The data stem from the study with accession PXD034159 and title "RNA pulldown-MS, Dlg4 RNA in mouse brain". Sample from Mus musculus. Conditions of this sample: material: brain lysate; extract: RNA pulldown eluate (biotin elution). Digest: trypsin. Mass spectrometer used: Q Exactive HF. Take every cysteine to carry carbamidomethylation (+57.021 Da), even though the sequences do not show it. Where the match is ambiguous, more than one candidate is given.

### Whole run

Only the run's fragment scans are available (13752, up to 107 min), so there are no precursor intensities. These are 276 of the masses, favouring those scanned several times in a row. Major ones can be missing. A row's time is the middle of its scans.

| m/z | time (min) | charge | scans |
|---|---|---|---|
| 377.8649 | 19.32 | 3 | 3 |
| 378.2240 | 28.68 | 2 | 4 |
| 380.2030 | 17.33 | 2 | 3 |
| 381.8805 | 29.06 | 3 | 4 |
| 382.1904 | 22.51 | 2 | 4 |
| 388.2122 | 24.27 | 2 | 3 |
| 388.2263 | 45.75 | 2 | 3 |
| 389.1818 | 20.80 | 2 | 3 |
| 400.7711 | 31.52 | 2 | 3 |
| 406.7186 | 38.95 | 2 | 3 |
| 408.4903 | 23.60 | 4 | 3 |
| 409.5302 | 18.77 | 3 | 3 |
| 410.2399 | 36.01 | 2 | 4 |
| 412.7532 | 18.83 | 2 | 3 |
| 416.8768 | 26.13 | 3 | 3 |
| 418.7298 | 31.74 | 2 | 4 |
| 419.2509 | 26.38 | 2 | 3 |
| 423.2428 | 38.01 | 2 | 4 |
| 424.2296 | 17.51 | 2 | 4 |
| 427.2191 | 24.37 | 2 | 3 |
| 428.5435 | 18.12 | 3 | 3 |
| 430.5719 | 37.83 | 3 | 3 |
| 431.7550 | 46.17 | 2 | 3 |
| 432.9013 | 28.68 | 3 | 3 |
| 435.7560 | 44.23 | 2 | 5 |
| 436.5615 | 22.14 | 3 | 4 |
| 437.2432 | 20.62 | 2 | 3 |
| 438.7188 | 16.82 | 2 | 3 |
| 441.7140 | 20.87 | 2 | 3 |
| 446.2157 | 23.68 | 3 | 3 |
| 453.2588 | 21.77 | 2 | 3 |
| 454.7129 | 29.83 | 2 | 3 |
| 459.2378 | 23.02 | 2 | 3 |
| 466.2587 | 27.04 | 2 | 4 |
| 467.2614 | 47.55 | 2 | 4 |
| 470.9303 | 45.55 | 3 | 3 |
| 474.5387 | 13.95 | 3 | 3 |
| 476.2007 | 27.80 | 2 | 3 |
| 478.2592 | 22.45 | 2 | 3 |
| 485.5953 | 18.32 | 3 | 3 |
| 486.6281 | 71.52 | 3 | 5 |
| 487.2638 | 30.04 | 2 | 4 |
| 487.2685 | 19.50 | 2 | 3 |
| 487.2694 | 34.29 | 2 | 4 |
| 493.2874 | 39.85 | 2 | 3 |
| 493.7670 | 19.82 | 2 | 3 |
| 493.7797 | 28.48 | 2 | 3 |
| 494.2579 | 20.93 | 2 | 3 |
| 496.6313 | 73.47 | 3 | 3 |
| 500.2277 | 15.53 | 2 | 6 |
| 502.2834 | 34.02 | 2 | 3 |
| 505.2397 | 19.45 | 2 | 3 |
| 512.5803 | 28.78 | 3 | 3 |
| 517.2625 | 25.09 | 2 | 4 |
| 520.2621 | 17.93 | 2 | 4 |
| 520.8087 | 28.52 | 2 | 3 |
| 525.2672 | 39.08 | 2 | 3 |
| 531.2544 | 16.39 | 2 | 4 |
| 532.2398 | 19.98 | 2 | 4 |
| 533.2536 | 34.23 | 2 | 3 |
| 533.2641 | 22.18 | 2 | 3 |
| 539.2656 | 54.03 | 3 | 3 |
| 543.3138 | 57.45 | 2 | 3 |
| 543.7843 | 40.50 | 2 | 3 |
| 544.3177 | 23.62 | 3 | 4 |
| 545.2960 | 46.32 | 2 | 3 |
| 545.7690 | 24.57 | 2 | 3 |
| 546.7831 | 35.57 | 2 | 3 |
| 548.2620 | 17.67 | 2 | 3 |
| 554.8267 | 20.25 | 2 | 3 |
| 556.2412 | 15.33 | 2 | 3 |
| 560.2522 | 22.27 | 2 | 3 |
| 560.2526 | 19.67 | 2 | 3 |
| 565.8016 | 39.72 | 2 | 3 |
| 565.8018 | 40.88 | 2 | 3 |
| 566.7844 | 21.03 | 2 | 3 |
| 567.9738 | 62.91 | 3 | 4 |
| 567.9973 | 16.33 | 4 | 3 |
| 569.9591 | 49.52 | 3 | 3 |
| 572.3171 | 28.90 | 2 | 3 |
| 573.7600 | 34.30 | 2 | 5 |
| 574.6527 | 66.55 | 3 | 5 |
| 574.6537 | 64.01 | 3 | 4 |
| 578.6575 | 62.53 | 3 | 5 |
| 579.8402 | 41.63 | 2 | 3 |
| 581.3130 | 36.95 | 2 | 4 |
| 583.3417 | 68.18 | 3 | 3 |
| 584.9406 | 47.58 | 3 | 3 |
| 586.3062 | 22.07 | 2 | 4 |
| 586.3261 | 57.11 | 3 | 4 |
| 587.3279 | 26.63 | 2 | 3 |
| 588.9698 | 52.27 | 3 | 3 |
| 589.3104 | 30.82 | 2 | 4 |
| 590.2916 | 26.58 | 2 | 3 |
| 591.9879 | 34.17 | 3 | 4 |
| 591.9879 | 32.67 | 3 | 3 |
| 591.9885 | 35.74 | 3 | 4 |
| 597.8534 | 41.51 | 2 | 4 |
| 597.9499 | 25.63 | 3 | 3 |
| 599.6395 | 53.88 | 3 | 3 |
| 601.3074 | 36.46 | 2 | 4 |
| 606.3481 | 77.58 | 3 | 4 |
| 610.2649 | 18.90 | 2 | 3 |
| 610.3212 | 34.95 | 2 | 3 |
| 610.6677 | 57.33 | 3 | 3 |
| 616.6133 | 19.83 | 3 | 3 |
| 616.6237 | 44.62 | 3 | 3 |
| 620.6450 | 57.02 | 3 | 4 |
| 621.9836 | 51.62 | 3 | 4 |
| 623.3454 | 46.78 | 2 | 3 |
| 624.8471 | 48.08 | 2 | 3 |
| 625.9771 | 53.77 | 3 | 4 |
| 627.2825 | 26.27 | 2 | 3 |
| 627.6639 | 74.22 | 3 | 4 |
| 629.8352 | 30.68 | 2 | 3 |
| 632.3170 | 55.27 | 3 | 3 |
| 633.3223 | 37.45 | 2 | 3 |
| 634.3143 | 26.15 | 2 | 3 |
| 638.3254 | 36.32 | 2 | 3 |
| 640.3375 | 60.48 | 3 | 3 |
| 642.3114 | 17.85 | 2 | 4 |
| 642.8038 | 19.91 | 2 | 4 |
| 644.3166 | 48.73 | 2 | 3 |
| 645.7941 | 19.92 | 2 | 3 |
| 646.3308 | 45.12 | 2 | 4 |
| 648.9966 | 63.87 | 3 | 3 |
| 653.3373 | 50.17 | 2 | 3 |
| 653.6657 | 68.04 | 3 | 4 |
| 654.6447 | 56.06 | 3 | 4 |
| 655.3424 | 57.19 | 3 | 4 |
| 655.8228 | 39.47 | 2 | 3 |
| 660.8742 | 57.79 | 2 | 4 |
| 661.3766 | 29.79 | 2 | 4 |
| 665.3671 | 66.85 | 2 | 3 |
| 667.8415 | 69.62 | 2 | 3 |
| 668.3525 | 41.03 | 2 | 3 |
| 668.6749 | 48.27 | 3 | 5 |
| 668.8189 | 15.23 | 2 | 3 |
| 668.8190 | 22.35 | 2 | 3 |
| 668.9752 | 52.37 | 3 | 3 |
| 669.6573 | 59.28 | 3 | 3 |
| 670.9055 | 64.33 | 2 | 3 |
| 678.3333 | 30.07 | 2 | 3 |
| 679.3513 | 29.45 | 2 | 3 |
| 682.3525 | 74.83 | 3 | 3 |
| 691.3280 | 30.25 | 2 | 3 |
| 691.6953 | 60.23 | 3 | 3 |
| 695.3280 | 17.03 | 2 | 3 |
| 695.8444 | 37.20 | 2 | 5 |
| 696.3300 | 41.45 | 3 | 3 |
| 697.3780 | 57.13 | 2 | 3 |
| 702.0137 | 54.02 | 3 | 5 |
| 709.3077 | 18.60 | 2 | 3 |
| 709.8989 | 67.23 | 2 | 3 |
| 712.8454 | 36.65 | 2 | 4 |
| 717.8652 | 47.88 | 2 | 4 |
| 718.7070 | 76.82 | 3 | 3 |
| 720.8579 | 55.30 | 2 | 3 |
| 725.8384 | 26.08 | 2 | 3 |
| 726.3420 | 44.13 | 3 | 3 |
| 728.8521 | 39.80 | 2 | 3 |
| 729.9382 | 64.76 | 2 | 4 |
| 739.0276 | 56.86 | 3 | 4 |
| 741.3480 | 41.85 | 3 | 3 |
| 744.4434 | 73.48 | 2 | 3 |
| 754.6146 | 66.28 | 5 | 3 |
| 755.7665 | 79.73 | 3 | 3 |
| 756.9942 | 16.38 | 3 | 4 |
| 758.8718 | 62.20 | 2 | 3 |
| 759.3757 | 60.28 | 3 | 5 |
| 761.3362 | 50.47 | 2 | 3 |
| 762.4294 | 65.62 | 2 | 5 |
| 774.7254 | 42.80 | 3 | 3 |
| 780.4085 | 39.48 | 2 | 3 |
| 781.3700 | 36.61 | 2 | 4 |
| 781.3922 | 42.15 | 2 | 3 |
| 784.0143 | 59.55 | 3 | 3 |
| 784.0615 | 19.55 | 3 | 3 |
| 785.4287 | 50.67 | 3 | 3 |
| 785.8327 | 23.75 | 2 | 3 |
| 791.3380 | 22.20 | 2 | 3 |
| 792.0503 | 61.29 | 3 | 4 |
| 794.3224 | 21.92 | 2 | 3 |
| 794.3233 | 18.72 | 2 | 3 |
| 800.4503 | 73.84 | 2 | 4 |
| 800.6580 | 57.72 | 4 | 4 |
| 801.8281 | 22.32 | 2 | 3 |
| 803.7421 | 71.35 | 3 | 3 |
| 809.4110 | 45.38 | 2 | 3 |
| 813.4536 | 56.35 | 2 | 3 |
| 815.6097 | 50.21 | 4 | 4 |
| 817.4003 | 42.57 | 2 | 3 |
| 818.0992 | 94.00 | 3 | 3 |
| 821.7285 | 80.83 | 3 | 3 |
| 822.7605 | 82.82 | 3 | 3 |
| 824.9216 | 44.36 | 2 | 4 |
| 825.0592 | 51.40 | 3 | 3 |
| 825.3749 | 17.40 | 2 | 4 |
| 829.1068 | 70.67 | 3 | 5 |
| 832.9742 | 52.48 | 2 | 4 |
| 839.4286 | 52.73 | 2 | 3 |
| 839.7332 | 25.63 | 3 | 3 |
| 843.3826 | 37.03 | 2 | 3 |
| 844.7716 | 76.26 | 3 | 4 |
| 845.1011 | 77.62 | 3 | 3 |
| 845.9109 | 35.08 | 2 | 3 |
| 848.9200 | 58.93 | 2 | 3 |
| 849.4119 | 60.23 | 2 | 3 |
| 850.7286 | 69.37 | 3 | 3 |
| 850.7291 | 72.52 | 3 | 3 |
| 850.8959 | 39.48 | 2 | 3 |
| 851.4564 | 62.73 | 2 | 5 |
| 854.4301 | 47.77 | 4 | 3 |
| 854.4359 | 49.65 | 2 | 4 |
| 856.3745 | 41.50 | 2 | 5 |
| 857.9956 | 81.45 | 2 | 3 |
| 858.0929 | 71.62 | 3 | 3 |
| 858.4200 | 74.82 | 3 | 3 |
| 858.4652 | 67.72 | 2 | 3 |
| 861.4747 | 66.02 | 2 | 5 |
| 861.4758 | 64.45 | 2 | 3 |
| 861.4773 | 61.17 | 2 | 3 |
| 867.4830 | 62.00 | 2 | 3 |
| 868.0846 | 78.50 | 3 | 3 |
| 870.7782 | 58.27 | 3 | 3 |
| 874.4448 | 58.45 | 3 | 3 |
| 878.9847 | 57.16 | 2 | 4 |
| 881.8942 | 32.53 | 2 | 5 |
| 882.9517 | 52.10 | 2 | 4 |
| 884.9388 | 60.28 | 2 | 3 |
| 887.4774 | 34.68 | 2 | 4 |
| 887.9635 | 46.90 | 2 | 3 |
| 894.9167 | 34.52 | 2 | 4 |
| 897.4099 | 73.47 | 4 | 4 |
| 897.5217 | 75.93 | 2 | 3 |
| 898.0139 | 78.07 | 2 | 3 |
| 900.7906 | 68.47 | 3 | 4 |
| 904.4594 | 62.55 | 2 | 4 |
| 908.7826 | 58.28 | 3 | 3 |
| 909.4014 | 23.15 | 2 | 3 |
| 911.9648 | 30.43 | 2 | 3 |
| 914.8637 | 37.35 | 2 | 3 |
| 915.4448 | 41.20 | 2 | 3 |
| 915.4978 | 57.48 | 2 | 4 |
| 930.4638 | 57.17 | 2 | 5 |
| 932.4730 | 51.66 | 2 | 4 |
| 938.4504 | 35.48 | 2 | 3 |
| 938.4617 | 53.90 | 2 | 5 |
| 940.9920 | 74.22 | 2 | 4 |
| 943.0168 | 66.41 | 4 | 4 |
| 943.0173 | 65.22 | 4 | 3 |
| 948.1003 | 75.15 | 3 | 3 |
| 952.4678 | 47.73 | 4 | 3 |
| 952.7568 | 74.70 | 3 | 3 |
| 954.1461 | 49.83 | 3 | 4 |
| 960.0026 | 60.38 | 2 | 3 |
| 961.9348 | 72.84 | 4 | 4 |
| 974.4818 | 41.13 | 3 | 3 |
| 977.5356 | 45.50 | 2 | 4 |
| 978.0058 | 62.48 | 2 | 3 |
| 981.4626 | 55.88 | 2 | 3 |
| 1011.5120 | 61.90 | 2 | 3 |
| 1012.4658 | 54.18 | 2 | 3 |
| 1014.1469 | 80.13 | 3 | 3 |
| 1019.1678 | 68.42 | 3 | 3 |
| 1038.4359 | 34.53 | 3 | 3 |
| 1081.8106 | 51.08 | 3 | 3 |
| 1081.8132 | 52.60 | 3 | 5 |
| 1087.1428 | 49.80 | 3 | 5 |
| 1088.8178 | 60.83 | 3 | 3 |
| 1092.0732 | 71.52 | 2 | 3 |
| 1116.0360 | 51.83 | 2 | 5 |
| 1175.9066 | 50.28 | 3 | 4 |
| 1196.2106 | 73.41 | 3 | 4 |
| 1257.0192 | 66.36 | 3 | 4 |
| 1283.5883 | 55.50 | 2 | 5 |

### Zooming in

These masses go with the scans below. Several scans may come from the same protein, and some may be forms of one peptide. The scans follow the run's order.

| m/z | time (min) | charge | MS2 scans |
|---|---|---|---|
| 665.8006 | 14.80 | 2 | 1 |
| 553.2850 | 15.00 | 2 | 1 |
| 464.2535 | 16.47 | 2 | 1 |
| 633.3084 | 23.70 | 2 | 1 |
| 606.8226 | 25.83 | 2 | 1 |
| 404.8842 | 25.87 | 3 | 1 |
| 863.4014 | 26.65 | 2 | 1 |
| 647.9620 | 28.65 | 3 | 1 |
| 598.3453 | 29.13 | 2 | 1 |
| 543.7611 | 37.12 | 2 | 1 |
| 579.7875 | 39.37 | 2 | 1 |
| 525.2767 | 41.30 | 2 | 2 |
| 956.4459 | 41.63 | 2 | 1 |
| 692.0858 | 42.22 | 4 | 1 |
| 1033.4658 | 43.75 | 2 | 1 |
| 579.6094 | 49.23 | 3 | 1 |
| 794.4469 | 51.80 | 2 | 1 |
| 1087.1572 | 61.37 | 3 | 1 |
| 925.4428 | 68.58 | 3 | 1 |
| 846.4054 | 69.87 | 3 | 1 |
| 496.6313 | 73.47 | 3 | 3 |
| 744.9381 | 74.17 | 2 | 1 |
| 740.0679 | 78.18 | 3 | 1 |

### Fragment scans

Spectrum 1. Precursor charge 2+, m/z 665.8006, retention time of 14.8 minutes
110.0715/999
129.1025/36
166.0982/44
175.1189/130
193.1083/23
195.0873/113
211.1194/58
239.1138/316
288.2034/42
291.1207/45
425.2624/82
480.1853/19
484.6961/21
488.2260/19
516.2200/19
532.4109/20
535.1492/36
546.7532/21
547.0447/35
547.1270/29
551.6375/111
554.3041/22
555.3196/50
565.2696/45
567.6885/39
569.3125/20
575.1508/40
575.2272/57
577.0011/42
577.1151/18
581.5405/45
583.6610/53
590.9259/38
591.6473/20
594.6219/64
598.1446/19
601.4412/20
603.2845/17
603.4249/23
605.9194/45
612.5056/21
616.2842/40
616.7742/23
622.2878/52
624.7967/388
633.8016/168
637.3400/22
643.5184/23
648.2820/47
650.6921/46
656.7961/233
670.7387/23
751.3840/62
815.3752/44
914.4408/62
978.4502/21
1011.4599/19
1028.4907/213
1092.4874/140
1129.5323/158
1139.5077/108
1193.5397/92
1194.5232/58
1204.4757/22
Putative peptide: HTNYNM[+15.9949]EHIR (confidence 99%)
From: Alpha-actinin-1 (Actn1, Q7TPR4)
Fragment annotation: 175.1189 y1; 288.2034 y2; 425.2624 y3; 554.3041 y4; 815.3752 y6; 978.4502 y7; 1092.4874 y8; 546.7532 y8 2+; 1193.5397 y9; 239.1138 b2; 516.2200 b4; 637.3400 y5-CH4SO; 751.3840 y6-CH4SO; 1028.4907 y8-CH4SO; 1129.5323 y9-CH4SO; 211.1194 a2; 488.2260 a4; 633.8016 prec-CH4SO 2+; 656.7961 prec-H2O 2+; 110.0715 immonium H

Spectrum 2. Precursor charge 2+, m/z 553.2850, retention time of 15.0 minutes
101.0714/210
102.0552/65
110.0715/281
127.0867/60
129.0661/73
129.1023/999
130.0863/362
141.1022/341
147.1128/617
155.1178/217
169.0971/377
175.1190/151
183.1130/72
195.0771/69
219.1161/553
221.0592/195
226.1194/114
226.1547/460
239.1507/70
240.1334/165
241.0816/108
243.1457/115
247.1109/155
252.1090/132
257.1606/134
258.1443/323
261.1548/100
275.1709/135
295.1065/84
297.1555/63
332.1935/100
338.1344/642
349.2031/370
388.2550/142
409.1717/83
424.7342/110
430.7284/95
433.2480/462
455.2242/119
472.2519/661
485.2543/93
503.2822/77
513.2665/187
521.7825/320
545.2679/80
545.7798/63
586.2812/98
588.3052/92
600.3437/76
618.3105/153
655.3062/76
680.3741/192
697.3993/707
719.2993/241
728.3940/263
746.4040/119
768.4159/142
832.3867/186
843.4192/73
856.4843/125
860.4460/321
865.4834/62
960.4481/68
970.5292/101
Putative peptide: [-17.0265]-QEPAPKPNNK (confidence 99%)
From: Cleavage and polyadenylation specificity factor subunit 7 (Cpsf7, Q8BTV2)
Fragment annotation: 147.1128 y1; 261.1548 y2; 472.2519 y4; 600.3437 y5; 697.3993 y6; 349.2031 y6 2+; 865.4834 y8; 433.2480 y8 2+; 241.0816 b2; 338.1344 b3; 409.1717 b4; 129.1023 y1-H2O; 130.0863 y1-NH3; 243.1457 y2-H2O; 455.2242 y4-NH3; 680.3741 y6-NH3; 424.7342 y8-NH3 2+; 101.0714 immonium Q; 102.0552 immonium E

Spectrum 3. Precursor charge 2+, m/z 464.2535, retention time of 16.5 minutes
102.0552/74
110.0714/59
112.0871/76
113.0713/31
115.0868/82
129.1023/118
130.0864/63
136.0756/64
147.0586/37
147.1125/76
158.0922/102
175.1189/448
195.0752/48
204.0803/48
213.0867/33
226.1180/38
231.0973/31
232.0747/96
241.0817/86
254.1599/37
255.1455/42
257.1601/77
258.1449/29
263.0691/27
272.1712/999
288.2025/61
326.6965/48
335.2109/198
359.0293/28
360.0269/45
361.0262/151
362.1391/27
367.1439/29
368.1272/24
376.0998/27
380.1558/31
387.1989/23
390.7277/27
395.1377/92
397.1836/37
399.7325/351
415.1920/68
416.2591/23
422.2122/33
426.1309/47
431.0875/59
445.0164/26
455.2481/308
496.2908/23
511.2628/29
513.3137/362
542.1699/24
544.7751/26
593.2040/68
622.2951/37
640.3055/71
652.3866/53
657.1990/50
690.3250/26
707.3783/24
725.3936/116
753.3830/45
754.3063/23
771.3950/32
Putative peptide: EERPIQR (confidence 70%); none of these (confidence 30%)
Fragment annotation: 175.1189 y1; 416.2591 y3; 513.3137 y4; 257.1601 y4 2+; 335.2109 y5 2+; 399.7325 y6 2+; 415.1920 b3; 753.3830 b6; 158.0922 y1-NH3; 496.2908 y4-NH3; 652.3866 y5-NH3; 326.6965 y5-NH3 2+; 390.7277 y6-H2O 2+; 241.0817 b2-H2O; 397.1836 b3-H2O; 102.0552 a1; 231.0973 a2; 387.1989 a3; 725.3936 a6; 455.2481 prec-H2O 2+; 254.1599 internal-RP; 112.0871 immonium R-NH3

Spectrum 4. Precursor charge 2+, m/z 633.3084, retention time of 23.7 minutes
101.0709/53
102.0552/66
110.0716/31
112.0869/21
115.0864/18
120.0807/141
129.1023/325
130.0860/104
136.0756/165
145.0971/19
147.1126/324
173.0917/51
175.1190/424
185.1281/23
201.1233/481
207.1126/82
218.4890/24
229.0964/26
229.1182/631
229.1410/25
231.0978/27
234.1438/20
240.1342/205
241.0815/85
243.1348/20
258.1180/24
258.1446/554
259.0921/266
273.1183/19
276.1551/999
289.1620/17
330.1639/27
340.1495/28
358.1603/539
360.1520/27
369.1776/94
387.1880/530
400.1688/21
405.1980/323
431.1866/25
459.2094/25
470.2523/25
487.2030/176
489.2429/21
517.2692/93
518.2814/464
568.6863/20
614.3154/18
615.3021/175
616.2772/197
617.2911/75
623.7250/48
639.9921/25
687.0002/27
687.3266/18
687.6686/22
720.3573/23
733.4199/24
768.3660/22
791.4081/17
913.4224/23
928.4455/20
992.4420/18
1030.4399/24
Putative peptide: no confident match

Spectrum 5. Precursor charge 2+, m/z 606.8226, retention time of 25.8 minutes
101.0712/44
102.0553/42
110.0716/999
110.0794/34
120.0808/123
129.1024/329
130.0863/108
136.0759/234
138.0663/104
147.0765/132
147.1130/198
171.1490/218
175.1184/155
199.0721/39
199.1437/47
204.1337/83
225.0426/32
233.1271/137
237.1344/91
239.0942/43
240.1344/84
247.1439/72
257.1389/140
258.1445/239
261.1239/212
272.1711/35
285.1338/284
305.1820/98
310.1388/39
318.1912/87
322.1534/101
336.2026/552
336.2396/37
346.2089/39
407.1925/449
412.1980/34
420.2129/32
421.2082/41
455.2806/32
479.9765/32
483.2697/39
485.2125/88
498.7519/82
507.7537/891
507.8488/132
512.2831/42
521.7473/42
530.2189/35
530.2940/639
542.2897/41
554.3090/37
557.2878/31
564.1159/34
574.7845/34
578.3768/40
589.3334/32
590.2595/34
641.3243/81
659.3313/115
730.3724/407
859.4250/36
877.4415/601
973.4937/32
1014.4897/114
Putative peptide: VVHFAEPGAGTK (confidence 99%)
From: Unconventional myosin-XVIIIa (Myo18a, Q9JMH9)
Fragment annotation: 147.1130 y1; 305.1820 y3; 530.2940 y6; 659.3313 y7; 730.3724 y8; 877.4415 y9; 507.7537 y10 2+; 557.2878 y11 2+; 199.1437 b2; 336.2026 b3; 483.2697 b4; 554.3090 b5; 129.1024 y1-H2O; 130.0863 y1-NH3; 512.2831 y6-H2O; 257.1389 y6-NH3 2+; 641.3243 y7-H2O; 859.4250 y9-H2O; 498.7519 y10-H2O 2+; 318.1912 b3-H2O; 171.1490 a2; 237.1344 internal-VH; 285.1338 internal-HF; 485.2125 internal-HFAE; 102.0553 immonium E; 110.0716 immonium H; 120.0808 immonium F

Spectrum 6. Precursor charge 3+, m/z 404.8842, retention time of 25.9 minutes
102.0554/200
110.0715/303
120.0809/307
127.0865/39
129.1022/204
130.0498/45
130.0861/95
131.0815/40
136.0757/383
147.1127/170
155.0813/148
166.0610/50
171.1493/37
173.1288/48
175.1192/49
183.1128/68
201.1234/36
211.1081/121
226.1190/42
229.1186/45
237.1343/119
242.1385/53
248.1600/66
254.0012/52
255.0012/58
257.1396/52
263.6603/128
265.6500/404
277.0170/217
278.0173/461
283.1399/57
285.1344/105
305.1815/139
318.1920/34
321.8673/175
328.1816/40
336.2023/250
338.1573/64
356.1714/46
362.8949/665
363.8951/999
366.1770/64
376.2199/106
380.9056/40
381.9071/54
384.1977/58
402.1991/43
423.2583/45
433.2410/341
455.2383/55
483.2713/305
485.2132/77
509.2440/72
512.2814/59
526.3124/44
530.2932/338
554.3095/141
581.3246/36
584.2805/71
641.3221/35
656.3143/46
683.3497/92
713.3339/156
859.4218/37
The same neutral mass as scan 5, at another charge and at about the same time. Recurring here: scan 5's b3, b4, b5, y1, y3 and y6.
Putative peptide: VVHFAEPGAGTK (confidence 99%)
From: Unconventional myosin-XVIIIa (Myo18a, Q9JMH9)
Fragment annotation: 147.1127 y1; 248.1600 y2; 305.1815 y3; 376.2199 y4; 433.2410 y5; 530.2932 y6; 265.6500 y6 2+; 336.2023 b3; 483.2713 b4; 242.1385 b4 2+; 554.3095 b5; 683.3497 b6; 129.1022 y1-H2O; 130.0861 y1-NH3; 512.2814 y6-H2O; 257.1396 y6-NH3 2+; 641.3221 y7-H2O; 859.4218 y9-H2O; 318.1920 b3-H2O; 171.1493 a2; 526.3124 a5; 226.1190 internal-PGA; 283.1399 internal-PGAG; 356.1714 internal-HFA; 455.2383 internal-VHFA; 485.2132 internal-HFAE; 102.0554 immonium E; 110.0715 immonium H; 120.0809 immonium F

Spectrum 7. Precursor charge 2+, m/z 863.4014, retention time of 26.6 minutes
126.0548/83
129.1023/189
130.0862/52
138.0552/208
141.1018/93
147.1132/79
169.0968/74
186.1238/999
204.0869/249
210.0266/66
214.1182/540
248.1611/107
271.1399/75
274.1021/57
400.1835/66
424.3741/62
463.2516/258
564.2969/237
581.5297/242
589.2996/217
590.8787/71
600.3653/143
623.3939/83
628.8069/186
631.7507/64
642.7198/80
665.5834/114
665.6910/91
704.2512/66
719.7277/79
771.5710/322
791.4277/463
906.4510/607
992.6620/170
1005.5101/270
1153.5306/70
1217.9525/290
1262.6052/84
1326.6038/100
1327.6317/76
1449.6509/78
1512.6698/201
Putative peptide: NVGESSM[+15.9949]VN[+0.9840]GGLTSQTK (confidence 99%)
From: Protein spire homolog 1 (Spire1, Q52KF3)
Fragment annotation: 147.1132 y1; 248.1611 y2; 463.2516 y4; 564.2969 y5; 791.4277 y8; 906.4510 y9; 1005.5101 y10; 1326.6038 y13; 1512.6698 y15; 214.1182 b2; 271.1399 b3; 400.1835 b4; 129.1023 y1-H2O; 130.0862 y1-NH3; 704.2512 b7-NH3; 186.1238 a2; 274.1021 internal-GES

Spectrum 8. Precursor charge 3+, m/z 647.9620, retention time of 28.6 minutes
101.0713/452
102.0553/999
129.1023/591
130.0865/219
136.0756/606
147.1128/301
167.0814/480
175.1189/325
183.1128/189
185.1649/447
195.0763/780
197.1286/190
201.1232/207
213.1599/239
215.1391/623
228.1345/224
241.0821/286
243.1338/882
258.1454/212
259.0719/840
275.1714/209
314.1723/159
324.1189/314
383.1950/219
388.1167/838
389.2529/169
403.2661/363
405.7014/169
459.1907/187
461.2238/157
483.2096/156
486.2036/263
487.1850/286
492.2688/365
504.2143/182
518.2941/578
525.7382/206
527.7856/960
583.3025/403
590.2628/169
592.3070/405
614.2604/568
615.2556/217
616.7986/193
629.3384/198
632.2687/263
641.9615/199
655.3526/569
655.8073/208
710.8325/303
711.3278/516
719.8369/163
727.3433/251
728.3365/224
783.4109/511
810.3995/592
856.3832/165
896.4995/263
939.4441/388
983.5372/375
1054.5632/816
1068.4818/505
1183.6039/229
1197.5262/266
Putative peptide: QM[+15.9949]EVQLEEEYEDKQK (confidence 99%)
From: Unconventional myosin-XVIIIa (Myo18a, Q9JMH9)
Fragment annotation: 147.1128 y1; 275.1714 y2; 403.2661 y3; 518.2941 y4; 810.3995 y6; 405.7014 y6 2+; 939.4441 y7; 1068.4818 y8; 1197.5262 y9; 655.8073 y10 2+; 719.8369 y11 2+; 504.2143 b4; 632.2687 b5; 129.1023 y1-H2O; 130.0865 y1-NH3; 258.1454 y2-NH3; 461.2238 y7-H2O 2+; 525.7382 y8-H2O 2+; 590.2628 y9-H2O 2+; 710.8325 y11-H2O 2+; 711.3278 y11-NH3 2+; 259.0719 b2-NH3; 388.1167 b3-NH3; 486.2036 b4-H2O; 487.1850 b4-NH3; 614.2604 b5-H2O; 727.3433 b6-H2O; 728.3365 b6-NH3; 856.3832 b7-H2O; 101.0713 a1; 641.9615 prec-H2O 3+; 228.1345 internal-VQ; 102.0553 immonium E; 136.0756 immonium Y
Likely co-fragmented peptide: IEASLQHEITR [z=2] - 175.1189 y1; 243.1338 b2; 314.1723 b3; 389.2529 y3; 655.3526 y5; 783.4109 y6; 896.4995 y7; 1054.5632 y9; 1183.6039 y10

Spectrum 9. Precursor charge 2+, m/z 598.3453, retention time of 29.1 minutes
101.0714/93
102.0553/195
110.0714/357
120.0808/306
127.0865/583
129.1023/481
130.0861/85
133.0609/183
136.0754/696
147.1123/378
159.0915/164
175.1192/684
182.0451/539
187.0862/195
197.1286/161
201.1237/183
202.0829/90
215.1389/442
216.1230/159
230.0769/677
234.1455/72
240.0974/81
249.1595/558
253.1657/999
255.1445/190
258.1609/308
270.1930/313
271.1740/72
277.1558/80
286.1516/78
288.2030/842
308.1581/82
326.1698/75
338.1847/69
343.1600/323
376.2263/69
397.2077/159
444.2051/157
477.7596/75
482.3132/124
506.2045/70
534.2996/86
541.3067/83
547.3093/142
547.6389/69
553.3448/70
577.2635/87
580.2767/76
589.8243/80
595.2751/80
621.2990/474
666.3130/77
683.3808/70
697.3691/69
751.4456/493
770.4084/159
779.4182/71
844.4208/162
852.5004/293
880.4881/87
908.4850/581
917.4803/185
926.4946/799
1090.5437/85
Putative peptide: LRPVSPEEIR (confidence 90%)
From: Protein spire homolog 1 (Spire1, Q52KF3)
Fragment annotation: 175.1192 y1; 288.2030 y2; 926.4946 y8; 270.1930 b2; 553.3448 b5; 908.4850 b8; 271.1740 y2-NH3; 253.1657 b2-NH3; 880.4881 a8; 589.8243 prec-NH3 2+; 102.0553 immonium E
Likely co-fragmented peptide: NDITPLHVASK [z=2] - 147.1123 y1; 230.0769 b2; 234.1455 y2; 343.1600 b3; 541.3067 y5; 751.4456 y7; 852.5004 y8

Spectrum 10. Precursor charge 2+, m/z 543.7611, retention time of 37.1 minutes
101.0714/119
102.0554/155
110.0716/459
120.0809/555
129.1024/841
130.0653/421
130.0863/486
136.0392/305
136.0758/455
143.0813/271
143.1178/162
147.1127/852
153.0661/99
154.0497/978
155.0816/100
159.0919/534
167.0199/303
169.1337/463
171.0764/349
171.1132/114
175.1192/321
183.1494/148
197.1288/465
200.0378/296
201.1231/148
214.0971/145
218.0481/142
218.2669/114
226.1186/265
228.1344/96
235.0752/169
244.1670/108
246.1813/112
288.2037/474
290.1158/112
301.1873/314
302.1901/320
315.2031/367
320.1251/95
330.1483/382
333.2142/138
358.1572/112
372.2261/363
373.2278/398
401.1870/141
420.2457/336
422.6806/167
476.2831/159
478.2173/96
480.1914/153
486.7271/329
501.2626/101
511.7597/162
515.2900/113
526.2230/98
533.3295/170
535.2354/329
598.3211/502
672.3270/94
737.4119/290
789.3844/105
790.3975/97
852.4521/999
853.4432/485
Putative peptide: SM[+15.9949]DGFLSSVK (confidence 99%)
From: DCC-interacting protein 13-beta (Appl2, Q8K3G9)
Fragment annotation: 147.1127 y1; 246.1813 y2; 333.2142 y3; 420.2457 y4; 533.3295 y5; 852.4521 y8; 235.0752 b2; 129.1024 y1-H2O; 130.0863 y1-NH3; 315.2031 y3-H2O; 171.0764 b2-CH4SO; 511.7597 prec-CH4SO 2+; 320.1251 internal-DGF; 120.0809 immonium F

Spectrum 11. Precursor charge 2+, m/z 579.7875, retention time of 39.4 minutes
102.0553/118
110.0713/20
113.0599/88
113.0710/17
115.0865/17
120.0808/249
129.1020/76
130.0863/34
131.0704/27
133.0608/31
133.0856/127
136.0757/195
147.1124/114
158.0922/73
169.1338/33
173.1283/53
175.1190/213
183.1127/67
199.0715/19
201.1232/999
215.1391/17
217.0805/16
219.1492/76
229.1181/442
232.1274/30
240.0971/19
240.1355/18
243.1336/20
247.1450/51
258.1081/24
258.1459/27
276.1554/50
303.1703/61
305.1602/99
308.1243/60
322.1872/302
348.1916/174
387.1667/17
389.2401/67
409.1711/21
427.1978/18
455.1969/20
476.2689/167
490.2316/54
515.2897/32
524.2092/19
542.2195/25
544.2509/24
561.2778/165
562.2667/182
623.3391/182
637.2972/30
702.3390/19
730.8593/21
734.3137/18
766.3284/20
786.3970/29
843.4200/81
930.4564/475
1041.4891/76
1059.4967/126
Putative peptide: VESGYFSLEK (confidence 99%)
From: Myosin phosphatase Rho-interacting protein (Mprip, P97434)
Fragment annotation: 147.1124 y1; 276.1554 y2; 389.2401 y3; 476.2689 y4; 623.3391 y5; 786.3970 y6; 843.4200 y7; 930.4564 y8; 1059.4967 y9; 229.1181 b2; 129.1020 y1-H2O; 130.0863 y1-NH3; 258.1459 y2-H2O; 303.1703 y5-H2O 2+; 1041.4891 y9-H2O; 201.1232 a2; 199.0715 internal-ES-H2O; 215.1391 internal-LE-CO; 217.0805 internal-ES; 243.1336 internal-LE; 308.1243 internal-SGY; 348.1916 internal-FSL; 102.0553 immonium E; 120.0808 immonium F; 136.0757 immonium Y

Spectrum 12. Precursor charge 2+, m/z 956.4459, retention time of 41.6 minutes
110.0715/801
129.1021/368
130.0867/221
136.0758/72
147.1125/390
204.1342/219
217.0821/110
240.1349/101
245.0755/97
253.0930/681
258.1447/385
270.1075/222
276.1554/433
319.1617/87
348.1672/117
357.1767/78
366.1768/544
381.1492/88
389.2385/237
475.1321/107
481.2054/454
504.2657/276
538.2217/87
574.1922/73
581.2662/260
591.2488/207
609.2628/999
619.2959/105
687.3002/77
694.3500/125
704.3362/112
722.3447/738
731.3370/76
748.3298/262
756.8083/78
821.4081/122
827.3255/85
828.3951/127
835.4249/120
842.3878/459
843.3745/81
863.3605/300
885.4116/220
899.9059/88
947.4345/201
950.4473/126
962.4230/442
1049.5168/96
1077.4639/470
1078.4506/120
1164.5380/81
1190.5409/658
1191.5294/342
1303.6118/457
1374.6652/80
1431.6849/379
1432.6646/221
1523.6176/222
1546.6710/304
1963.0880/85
Putative peptide: LDHDGAILDVDEDDIEK (confidence 99%)
From: Unconventional myosin-XVIIIa (Myo18a, Q9JMH9)
Fragment annotation: 147.1125 y1; 276.1554 y2; 389.2385 y3; 504.2657 y4; 619.2959 y5; 748.3298 y6; 863.3605 y7; 962.4230 y8; 1077.4639 y9; 1190.5409 y10; 1303.6118 y11; 1374.6652 y12; 1431.6849 y13; 842.3878 y15 2+; 899.9059 y16 2+; 366.1768 b3; 481.2054 b4; 538.2217 b5; 609.2628 b6; 722.3447 b7; 835.4249 b8; 950.4473 b9; 1049.5168 b10; 1164.5380 b11; 129.1021 y1-H2O; 130.0867 y1-NH3; 258.1447 y2-H2O; 348.1672 b3-H2O; 591.2488 b6-H2O; 704.3362 b7-H2O; 581.2662 a6; 694.3500 a7; 947.4345 prec-H2O 2+; 217.0821 internal-DE-CO; 245.0755 internal-DE; 253.0930 internal-DH; 357.1767 internal-DGAI; 381.1492 internal-HDGA; 475.1321 internal-DEDD; 110.0715 immonium H

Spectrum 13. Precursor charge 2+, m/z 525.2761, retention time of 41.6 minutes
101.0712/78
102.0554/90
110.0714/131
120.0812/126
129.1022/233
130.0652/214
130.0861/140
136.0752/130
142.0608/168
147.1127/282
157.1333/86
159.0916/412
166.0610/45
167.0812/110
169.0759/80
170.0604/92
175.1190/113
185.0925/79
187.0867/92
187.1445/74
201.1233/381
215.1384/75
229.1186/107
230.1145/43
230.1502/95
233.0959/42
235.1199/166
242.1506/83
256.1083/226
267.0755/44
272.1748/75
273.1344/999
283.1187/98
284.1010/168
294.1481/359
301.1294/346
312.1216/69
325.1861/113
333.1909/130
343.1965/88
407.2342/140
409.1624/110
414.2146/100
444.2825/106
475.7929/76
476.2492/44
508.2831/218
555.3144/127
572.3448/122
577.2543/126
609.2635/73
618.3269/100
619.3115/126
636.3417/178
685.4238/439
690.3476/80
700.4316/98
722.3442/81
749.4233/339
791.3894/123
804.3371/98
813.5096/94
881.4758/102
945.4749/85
Putative peptide: NWIQTIM[+15.9949]K (confidence 99%)
From: Myosin phosphatase Rho-interacting protein (Mprip, P97434)
Fragment annotation: 147.1127 y1; 294.1481 y2; 407.2342 y3; 508.2831 y4; 636.3417 y5; 749.4233 y6; 301.1294 b2; 414.2146 b3; 129.1022 y1-H2O; 130.0861 y1-NH3; 230.1502 y2-CH4SO; 444.2825 y4-CH4SO; 572.3448 y5-CH4SO; 618.3269 y5-H2O; 619.3115 y5-NH3; 685.4238 y6-CH4SO; 283.1187 b2-H2O; 284.1010 b2-NH3; 273.1344 a2; 187.1445 internal-TI-CO; 215.1384 internal-TI; 230.1145 internal-QT; 242.1506 internal-IQ; 325.1861 internal-IQT-H2O; 343.1965 internal-IQT; 101.0712 immonium Q; 159.0916 immonium W

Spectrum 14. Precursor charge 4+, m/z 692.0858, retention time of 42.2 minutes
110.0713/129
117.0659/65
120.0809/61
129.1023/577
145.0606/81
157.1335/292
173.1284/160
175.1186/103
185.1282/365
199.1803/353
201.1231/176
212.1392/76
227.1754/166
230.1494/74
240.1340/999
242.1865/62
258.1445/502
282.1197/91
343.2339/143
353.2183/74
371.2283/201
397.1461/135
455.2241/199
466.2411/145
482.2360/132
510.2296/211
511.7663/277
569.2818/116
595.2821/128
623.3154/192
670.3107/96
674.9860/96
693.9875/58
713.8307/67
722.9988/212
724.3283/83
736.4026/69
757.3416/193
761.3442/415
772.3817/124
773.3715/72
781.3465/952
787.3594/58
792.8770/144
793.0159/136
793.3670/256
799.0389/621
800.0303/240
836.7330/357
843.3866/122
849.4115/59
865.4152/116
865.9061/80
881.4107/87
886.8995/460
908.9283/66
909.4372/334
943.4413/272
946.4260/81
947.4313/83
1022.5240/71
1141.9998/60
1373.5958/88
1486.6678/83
Putative peptide: GSIILDSGHLSTASSSDDLKGEEGSFR (confidence 99%)
From: Unconventional myosin-XVIIIa (Myo18a, Q9JMH9)
Fragment annotation: 175.1186 y1; 466.2411 y4; 595.2821 y5; 724.3283 y6; 781.3465 y7; 909.4372 y8; 455.2241 y8 2+; 1022.5240 y9; 511.7663 y9 2+; 569.2818 y10 2+; 670.3107 y12 2+; 713.8307 y13 2+; 757.3416 y14 2+; 843.3866 y16 2+; 886.8995 y17 2+; 943.4413 y18 2+; 674.9860 y19 3+; 693.9875 y20 3+; 722.9988 y21 3+; 761.3442 y22 3+; 799.0389 y23 3+; 836.7330 y24 3+; 145.0606 b2; 258.1445 b3; 371.2283 b4; 240.1340 b3-H2O; 353.2183 b4-H2O; 117.0659 a2; 230.1494 a3; 343.2339 a4; 173.1284 internal-SI-CO; 199.1803 internal-II-CO; 201.1231 internal-SI; 227.1754 internal-II; 242.1865 internal-LK; 282.1197 internal-SGH; 397.1461 internal-DSGH; 110.0713 immonium H; 120.0809 immonium F

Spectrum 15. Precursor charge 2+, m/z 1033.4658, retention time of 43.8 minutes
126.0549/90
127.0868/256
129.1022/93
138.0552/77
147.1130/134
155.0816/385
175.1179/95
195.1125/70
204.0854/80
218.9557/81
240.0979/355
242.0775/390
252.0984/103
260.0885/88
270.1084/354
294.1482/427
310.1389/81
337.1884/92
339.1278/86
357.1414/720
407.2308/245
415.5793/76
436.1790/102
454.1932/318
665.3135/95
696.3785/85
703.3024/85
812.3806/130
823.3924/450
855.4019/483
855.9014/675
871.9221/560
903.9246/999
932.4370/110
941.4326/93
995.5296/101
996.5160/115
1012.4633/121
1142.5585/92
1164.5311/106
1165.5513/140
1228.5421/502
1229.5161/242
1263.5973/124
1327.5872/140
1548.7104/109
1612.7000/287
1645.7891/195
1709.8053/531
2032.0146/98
Putative peptide: DSGPPPSTVSEAEFEEIM[+15.9949]K (confidence 99%)
From: Cleavage and polyadenylation specificity factor subunit 7 (Cpsf7, Q8BTV2)
Fragment annotation: 147.1130 y1; 294.1482 y2; 407.2308 y3; 665.3135 y5; 812.3806 y6; 941.4326 y7; 1012.4633 y8; 1228.5421 y10; 1327.5872 y11; 1709.8053 y15; 855.4019 y15 2+; 903.9246 y16 2+; 932.4370 y17 2+; 260.0885 b3; 357.1414 b4; 454.1932 b5; 129.1022 y1-H2O; 1645.7891 y15-CH4SO; 871.9221 y16-CH4SO 2+; 242.0775 b3-H2O; 339.1278 b4-H2O; 436.1790 b5-H2O; 127.0868 internal-GP-CO; 155.0816 internal-GP; 195.1125 internal-PP; 855.9014 y15 2+ 13C

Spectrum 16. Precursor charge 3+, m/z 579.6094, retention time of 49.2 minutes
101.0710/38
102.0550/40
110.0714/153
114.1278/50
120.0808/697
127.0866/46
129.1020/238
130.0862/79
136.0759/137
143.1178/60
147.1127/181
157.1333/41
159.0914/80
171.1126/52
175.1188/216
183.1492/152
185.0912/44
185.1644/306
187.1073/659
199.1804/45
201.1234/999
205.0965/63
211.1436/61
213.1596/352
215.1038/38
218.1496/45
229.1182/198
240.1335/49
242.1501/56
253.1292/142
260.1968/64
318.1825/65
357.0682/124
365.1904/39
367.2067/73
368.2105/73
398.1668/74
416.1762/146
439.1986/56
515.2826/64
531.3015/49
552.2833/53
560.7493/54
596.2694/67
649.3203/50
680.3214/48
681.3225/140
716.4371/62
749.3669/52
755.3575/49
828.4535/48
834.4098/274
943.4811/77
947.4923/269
Putative peptide: DLFGLASSEHDLSM[+15.9949]AK (confidence 99%)
From: DCC-interacting protein 13-beta (Appl2, Q8K3G9)
Fragment annotation: 147.1127 y1; 218.1496 y2; 680.3214 y6; 560.7493 y10 2+; 596.2694 y11 2+; 681.3225 y13 2+; 229.1182 b2; 129.1020 y1-H2O; 130.0862 y1-NH3; 649.3203 y13-CH4SO 2+; 201.1234 a2; 242.1501 internal-GLA; 318.1825 internal-LFG; 102.0550 immonium E; 110.0714 immonium H; 120.0808 immonium F

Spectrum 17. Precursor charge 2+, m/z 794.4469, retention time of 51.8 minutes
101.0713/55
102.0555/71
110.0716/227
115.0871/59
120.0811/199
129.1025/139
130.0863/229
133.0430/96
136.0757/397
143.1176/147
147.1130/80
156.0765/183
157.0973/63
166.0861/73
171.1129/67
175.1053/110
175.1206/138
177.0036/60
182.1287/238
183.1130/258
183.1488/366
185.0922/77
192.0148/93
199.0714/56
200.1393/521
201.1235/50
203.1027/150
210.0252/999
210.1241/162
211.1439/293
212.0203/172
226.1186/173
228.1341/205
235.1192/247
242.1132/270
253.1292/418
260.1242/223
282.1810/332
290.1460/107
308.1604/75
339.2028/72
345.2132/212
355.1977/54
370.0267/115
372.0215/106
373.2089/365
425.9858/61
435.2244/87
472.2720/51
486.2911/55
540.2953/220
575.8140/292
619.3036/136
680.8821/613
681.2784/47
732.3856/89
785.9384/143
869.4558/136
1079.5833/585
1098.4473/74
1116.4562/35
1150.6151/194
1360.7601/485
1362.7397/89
Putative peptide: QVPIAPLHLSLEDR (confidence 99%)
From: Myosin phosphatase Rho-interacting protein (Mprip, P97434)
Fragment annotation: 175.1206 y1; 290.1460 y2; 619.3036 y5; 732.3856 y6; 435.2244 y7 2+; 1079.5833 y9; 540.2953 y9 2+; 1150.6151 y10; 575.8140 y10 2+; 1360.7601 y12; 680.8821 y12 2+; 228.1341 b2; 210.1241 b2-H2O; 308.1604 b3-NH3; 101.0713 a1; 200.1393 a2; 785.9384 prec-NH3 2+; 282.1810 internal-PIA; 102.0555 immonium E; 110.0716 immonium H

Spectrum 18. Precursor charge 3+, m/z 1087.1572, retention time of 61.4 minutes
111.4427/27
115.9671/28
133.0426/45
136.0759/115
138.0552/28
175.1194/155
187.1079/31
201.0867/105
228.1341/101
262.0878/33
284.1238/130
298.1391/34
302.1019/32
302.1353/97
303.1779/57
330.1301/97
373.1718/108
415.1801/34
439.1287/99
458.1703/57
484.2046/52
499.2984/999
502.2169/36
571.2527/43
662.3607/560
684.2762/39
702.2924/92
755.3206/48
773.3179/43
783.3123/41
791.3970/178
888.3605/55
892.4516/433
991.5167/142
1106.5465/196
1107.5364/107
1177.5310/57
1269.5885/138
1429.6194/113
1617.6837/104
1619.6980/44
Putative peptide: DSVAEEAADLDGEINLSTCYDVTEYPVQR (confidence 99%)
From: Myosin phosphatase Rho-interacting protein (Mprip, P97434)
Fragment annotation: 175.1194 y1; 303.1779 y2; 499.2984 y4; 662.3607 y5; 791.3970 y6; 892.4516 y7; 991.5167 y8; 1106.5465 y9; 1269.5885 y10; 1429.6194 y11; 302.1353 b3; 373.1718 b4; 502.2169 b5; 702.2924 b7; 773.3179 b8; 888.3605 b9; 1177.5310 y20-H2O 2+; 284.1238 b3-H2O; 484.2046 b5-H2O; 684.2762 b7-H2O; 755.3206 b8-H2O; 187.1079 internal-SV; 201.0867 internal-AE; 228.1341 internal-IN; 262.0878 internal-TC; 330.1301 internal-AEE; 415.1801 internal-ADLD; 439.1287 internal-CYD; 133.0426 immonium C(cam); 136.0759 immonium Y

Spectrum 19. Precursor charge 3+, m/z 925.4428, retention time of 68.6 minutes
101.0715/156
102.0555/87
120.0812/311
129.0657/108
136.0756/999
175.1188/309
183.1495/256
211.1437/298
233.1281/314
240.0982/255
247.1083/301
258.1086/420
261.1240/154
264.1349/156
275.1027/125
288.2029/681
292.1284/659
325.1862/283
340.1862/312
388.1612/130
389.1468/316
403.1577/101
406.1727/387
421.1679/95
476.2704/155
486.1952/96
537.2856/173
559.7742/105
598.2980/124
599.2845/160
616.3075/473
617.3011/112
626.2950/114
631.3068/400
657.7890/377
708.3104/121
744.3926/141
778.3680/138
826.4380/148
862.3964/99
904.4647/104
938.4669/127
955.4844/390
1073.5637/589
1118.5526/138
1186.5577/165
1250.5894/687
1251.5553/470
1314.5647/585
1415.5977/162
Putative peptide: QYNPLPIEYQLTPYEM[+15.9949]LM[+15.9949]DDIR (confidence 99%)
From: Protein spire homolog 1 (Spire1, Q52KF3)
Fragment annotation: 175.1188 y1; 288.2029 y2; 778.3680 y6; 1314.5647 y10; 657.7890 y10 2+; 1415.5977 y11; 708.3104 y11 2+; 292.1284 b2; 406.1727 b3; 616.3075 b5; 826.4380 b7; 955.4844 b8; 1118.5526 b9; 275.1027 b2-NH3; 388.1612 b3-H2O; 389.1468 b3-NH3; 486.1952 b4-NH3; 598.2980 b5-H2O; 599.2845 b5-NH3; 938.4669 b8-NH3; 101.0715 a1; 264.1349 a2; 183.1495 internal-PL-CO; 211.1437 internal-PL; 233.1281 internal-PY-CO; 261.1240 internal-PY; 325.1862 internal-NPL; 340.1862 internal-PIE; 403.1577 internal-EYQ-H2O; 421.1679 internal-EYQ; 631.3068 internal-PIEYQ; 744.3926 internal-PIEYQL; 102.0555 immonium E; 136.0756 immonium Y

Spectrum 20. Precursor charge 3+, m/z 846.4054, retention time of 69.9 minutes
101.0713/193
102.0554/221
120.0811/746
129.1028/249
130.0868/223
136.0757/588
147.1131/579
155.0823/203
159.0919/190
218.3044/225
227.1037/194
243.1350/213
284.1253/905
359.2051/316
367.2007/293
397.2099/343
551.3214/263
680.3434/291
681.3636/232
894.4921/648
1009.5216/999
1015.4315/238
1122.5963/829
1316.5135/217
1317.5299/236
Putative peptide: GPELGPETSM[+15.9949]EGDVLDTLEALGYK (confidence 90%)
From: Protein FAM98B (Fam98b, Q80VD1)
Fragment annotation: 147.1131 y1; 367.2007 y3; 551.3214 y5; 894.4921 y8; 1009.5216 y9; 1122.5963 y10; 155.0823 b2; 284.1253 b3; 397.2099 b4; 1015.4315 b10; 1316.5135 b13; 129.1028 y1-H2O; 130.0868 y1-NH3; 227.1037 internal-PE; 243.1350 internal-EL; 102.0554 immonium E; 136.0757 immonium Y

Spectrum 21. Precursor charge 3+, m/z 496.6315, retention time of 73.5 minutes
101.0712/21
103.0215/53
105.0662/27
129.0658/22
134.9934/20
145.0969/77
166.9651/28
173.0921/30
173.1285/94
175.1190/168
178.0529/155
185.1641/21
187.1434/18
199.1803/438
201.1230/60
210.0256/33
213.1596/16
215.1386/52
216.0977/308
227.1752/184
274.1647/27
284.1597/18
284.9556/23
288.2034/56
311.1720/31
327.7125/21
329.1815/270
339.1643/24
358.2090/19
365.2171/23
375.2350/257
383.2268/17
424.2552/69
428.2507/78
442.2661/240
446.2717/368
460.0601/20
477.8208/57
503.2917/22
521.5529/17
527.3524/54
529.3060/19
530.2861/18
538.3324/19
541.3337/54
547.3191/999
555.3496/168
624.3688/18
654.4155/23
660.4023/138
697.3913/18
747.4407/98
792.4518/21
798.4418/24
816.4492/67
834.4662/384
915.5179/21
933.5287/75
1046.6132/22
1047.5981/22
Putative peptide: LISQIVSSITASLR (confidence 99%)
From: Tubulin alpha-1B chain (Tuba1b, P05213) (or a close relative)
Fragment annotation: 175.1190 y1; 288.2034 y2; 375.2350 y3; 446.2717 y4; 547.3191 y5; 274.1647 y5 2+; 660.4023 y6; 747.4407 y7; 834.4662 y8; 933.5287 y9; 1046.6132 y10; 227.1752 b2; 442.2661 b4; 555.3496 b5; 654.4155 b6; 358.2090 y3-NH3; 529.3060 y5-H2O; 365.2171 y7-H2O 2+; 816.4492 y8-H2O; 915.5179 y9-H2O; 424.2552 b4-H2O; 199.1803 a2; 527.3524 a5; 145.0969 internal-TA-CO; 173.0921 internal-TA; 173.1285 internal-IS-CO; 185.1641 internal-IV-CO; 187.1434 internal-IT-CO; 201.1230 internal-IS; 213.1596 internal-IV; 215.1386 internal-IT; 216.0977 internal-SQ; 311.1720 internal-ISQ-H2O; 329.1815 internal-ISQ; 428.2507 internal-SQIV; 101.0712 immonium Q

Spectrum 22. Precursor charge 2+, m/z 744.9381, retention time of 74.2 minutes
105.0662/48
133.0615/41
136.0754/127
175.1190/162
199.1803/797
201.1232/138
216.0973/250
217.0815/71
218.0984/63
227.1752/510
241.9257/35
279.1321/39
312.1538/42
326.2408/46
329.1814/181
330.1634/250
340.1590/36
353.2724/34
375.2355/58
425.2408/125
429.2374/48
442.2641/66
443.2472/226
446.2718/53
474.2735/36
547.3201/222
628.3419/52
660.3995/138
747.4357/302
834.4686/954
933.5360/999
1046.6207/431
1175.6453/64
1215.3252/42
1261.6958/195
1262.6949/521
Against scan 21, the neutral mass is about 0.99 Da heavier. The peaks in common include that scan's y3, y4, y5, y6, y7, y8, y9 and y10. Shifted by that mass: that scan's b4 to 443.2472.
Putative peptide: LISQ[+0.9840]IVSSITASLR (confidence 98%)
From: Tubulin alpha-1B chain (Tuba1b, P05213) (or a close relative)
Fragment annotation: 175.1190 y1; 375.2355 y3; 446.2718 y4; 547.3201 y5; 660.3995 y6; 747.4357 y7; 834.4686 y8; 933.5360 y9; 1046.6207 y10; 1262.6949 y12; 227.1752 b2; 443.2472 b4; 425.2408 b4-H2O; 199.1803 a2; 201.1232 internal-IS; 217.0815 internal-SQ[+0.9840]; 312.1538 internal-ISQ[+0.9840]-H2O; 330.1634 internal-ISQ[+0.9840]; 429.2374 internal-SQ[+0.9840]IV

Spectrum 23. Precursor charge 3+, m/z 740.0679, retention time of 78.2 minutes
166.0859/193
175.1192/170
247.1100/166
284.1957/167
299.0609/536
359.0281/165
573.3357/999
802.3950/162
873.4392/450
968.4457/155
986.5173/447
Putative peptide: VM[+15.9949]QLFGLVNTLLANDPTSLR (confidence 90%)
From: Serine/threonine-protein kinase mTOR (Mtor, Q9JLN9)
Fragment annotation: 175.1192 y1; 573.3357 y5; 802.3950 y7; 873.4392 y8; 986.5173 y9; 247.1100 b2

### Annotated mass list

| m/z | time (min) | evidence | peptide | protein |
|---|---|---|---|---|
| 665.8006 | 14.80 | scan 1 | HTNYNM[+15.9949]EHIR | Actn1 |
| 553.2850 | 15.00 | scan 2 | [-17.0265]-QEPAPKPNNK | Cpsf7 |
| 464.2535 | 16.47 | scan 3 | EERPIQR (uncertain) | - |
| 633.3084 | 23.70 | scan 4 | unknown | - |
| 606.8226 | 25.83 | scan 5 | VVHFAEPGAGTK | Myo18a |
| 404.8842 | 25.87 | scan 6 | VVHFAEPGAGTK | Myo18a |
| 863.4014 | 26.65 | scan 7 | NVGESSM[+15.9949]VN[+0.9840]GGLTSQTK | Spire1 |
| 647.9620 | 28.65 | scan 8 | QM[+15.9949]EVQLEEEYEDKQK | Myo18a |
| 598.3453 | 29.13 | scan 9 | LRPVSPEEIR | Spire1 |
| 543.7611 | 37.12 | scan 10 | SM[+15.9949]DGFLSSVK | Appl2 |
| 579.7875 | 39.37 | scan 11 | VESGYFSLEK | Mprip |
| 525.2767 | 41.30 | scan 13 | NWIQTIM[+15.9949]K | Mprip |
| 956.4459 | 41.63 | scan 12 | LDHDGAILDVDEDDIEK | Myo18a |
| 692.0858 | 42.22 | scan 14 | GSIILDSGHLSTASSSDDLKGEEGSFR | Myo18a |
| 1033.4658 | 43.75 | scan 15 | DSGPPPSTVSEAEFEEIM[+15.9949]K | Cpsf7 |
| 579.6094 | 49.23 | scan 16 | DLFGLASSEHDLSM[+15.9949]AK | Appl2 |
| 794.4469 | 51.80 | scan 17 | QVPIAPLHLSLEDR | Mprip |
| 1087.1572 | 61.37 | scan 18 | DSVAEEAADLDGEINLSTCYDVTEYPVQR | Mprip |
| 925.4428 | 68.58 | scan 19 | QYNPLPIEYQLTPYEM[+15.9949]LM[+15.9949]DDIR | Spire1 |
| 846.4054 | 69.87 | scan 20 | GPELGPETSM[+15.9949]EGDVLDTLEALGYK | Fam98b |
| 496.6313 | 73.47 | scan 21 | LISQIVSSITASLR | Tuba1b (or a close relative) |
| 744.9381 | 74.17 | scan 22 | LISQ[+0.9840]IVSSITASLR | Tuba1b (or a close relative) |
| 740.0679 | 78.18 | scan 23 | VM[+15.9949]QLFGLVNTLLANDPTSLR | Mtor |

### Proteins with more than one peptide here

- Scans 2 and 15: 2 peptides of Cleavage and polyadenylation specificity factor subunit 7 (Cpsf7, Q8BTV2). These scans cover residues 57-66 and 324-342 of its 471 residues.
- Scans 5, 6, 8, 12 and 14: 4 peptides of Unconventional myosin-XVIIIa (Myo18a, Q9JMH9). These scans cover residues 88-114, 253-264, 382-398 and 1606-1620 of its 2050 residues.
- Scans 7, 9 and 19: 3 peptides of Protein spire homolog 1 (Spire1, Q52KF3). These scans cover residues 135-156, 225-234 and 261-277 of its 598 residues.
- Scans 10 and 16: 2 peptides of DCC-interacting protein 13-beta (Appl2, Q8K3G9). These scans cover residues 131-146 and 221-230 of its 662 residues.
- Scans 11, 13, 17 and 18: 4 peptides of Myosin phosphatase Rho-interacting protein (Mprip, P97434). These scans cover residues 264-273, 419-447, 472-479 and 652-665 of its 1024 residues.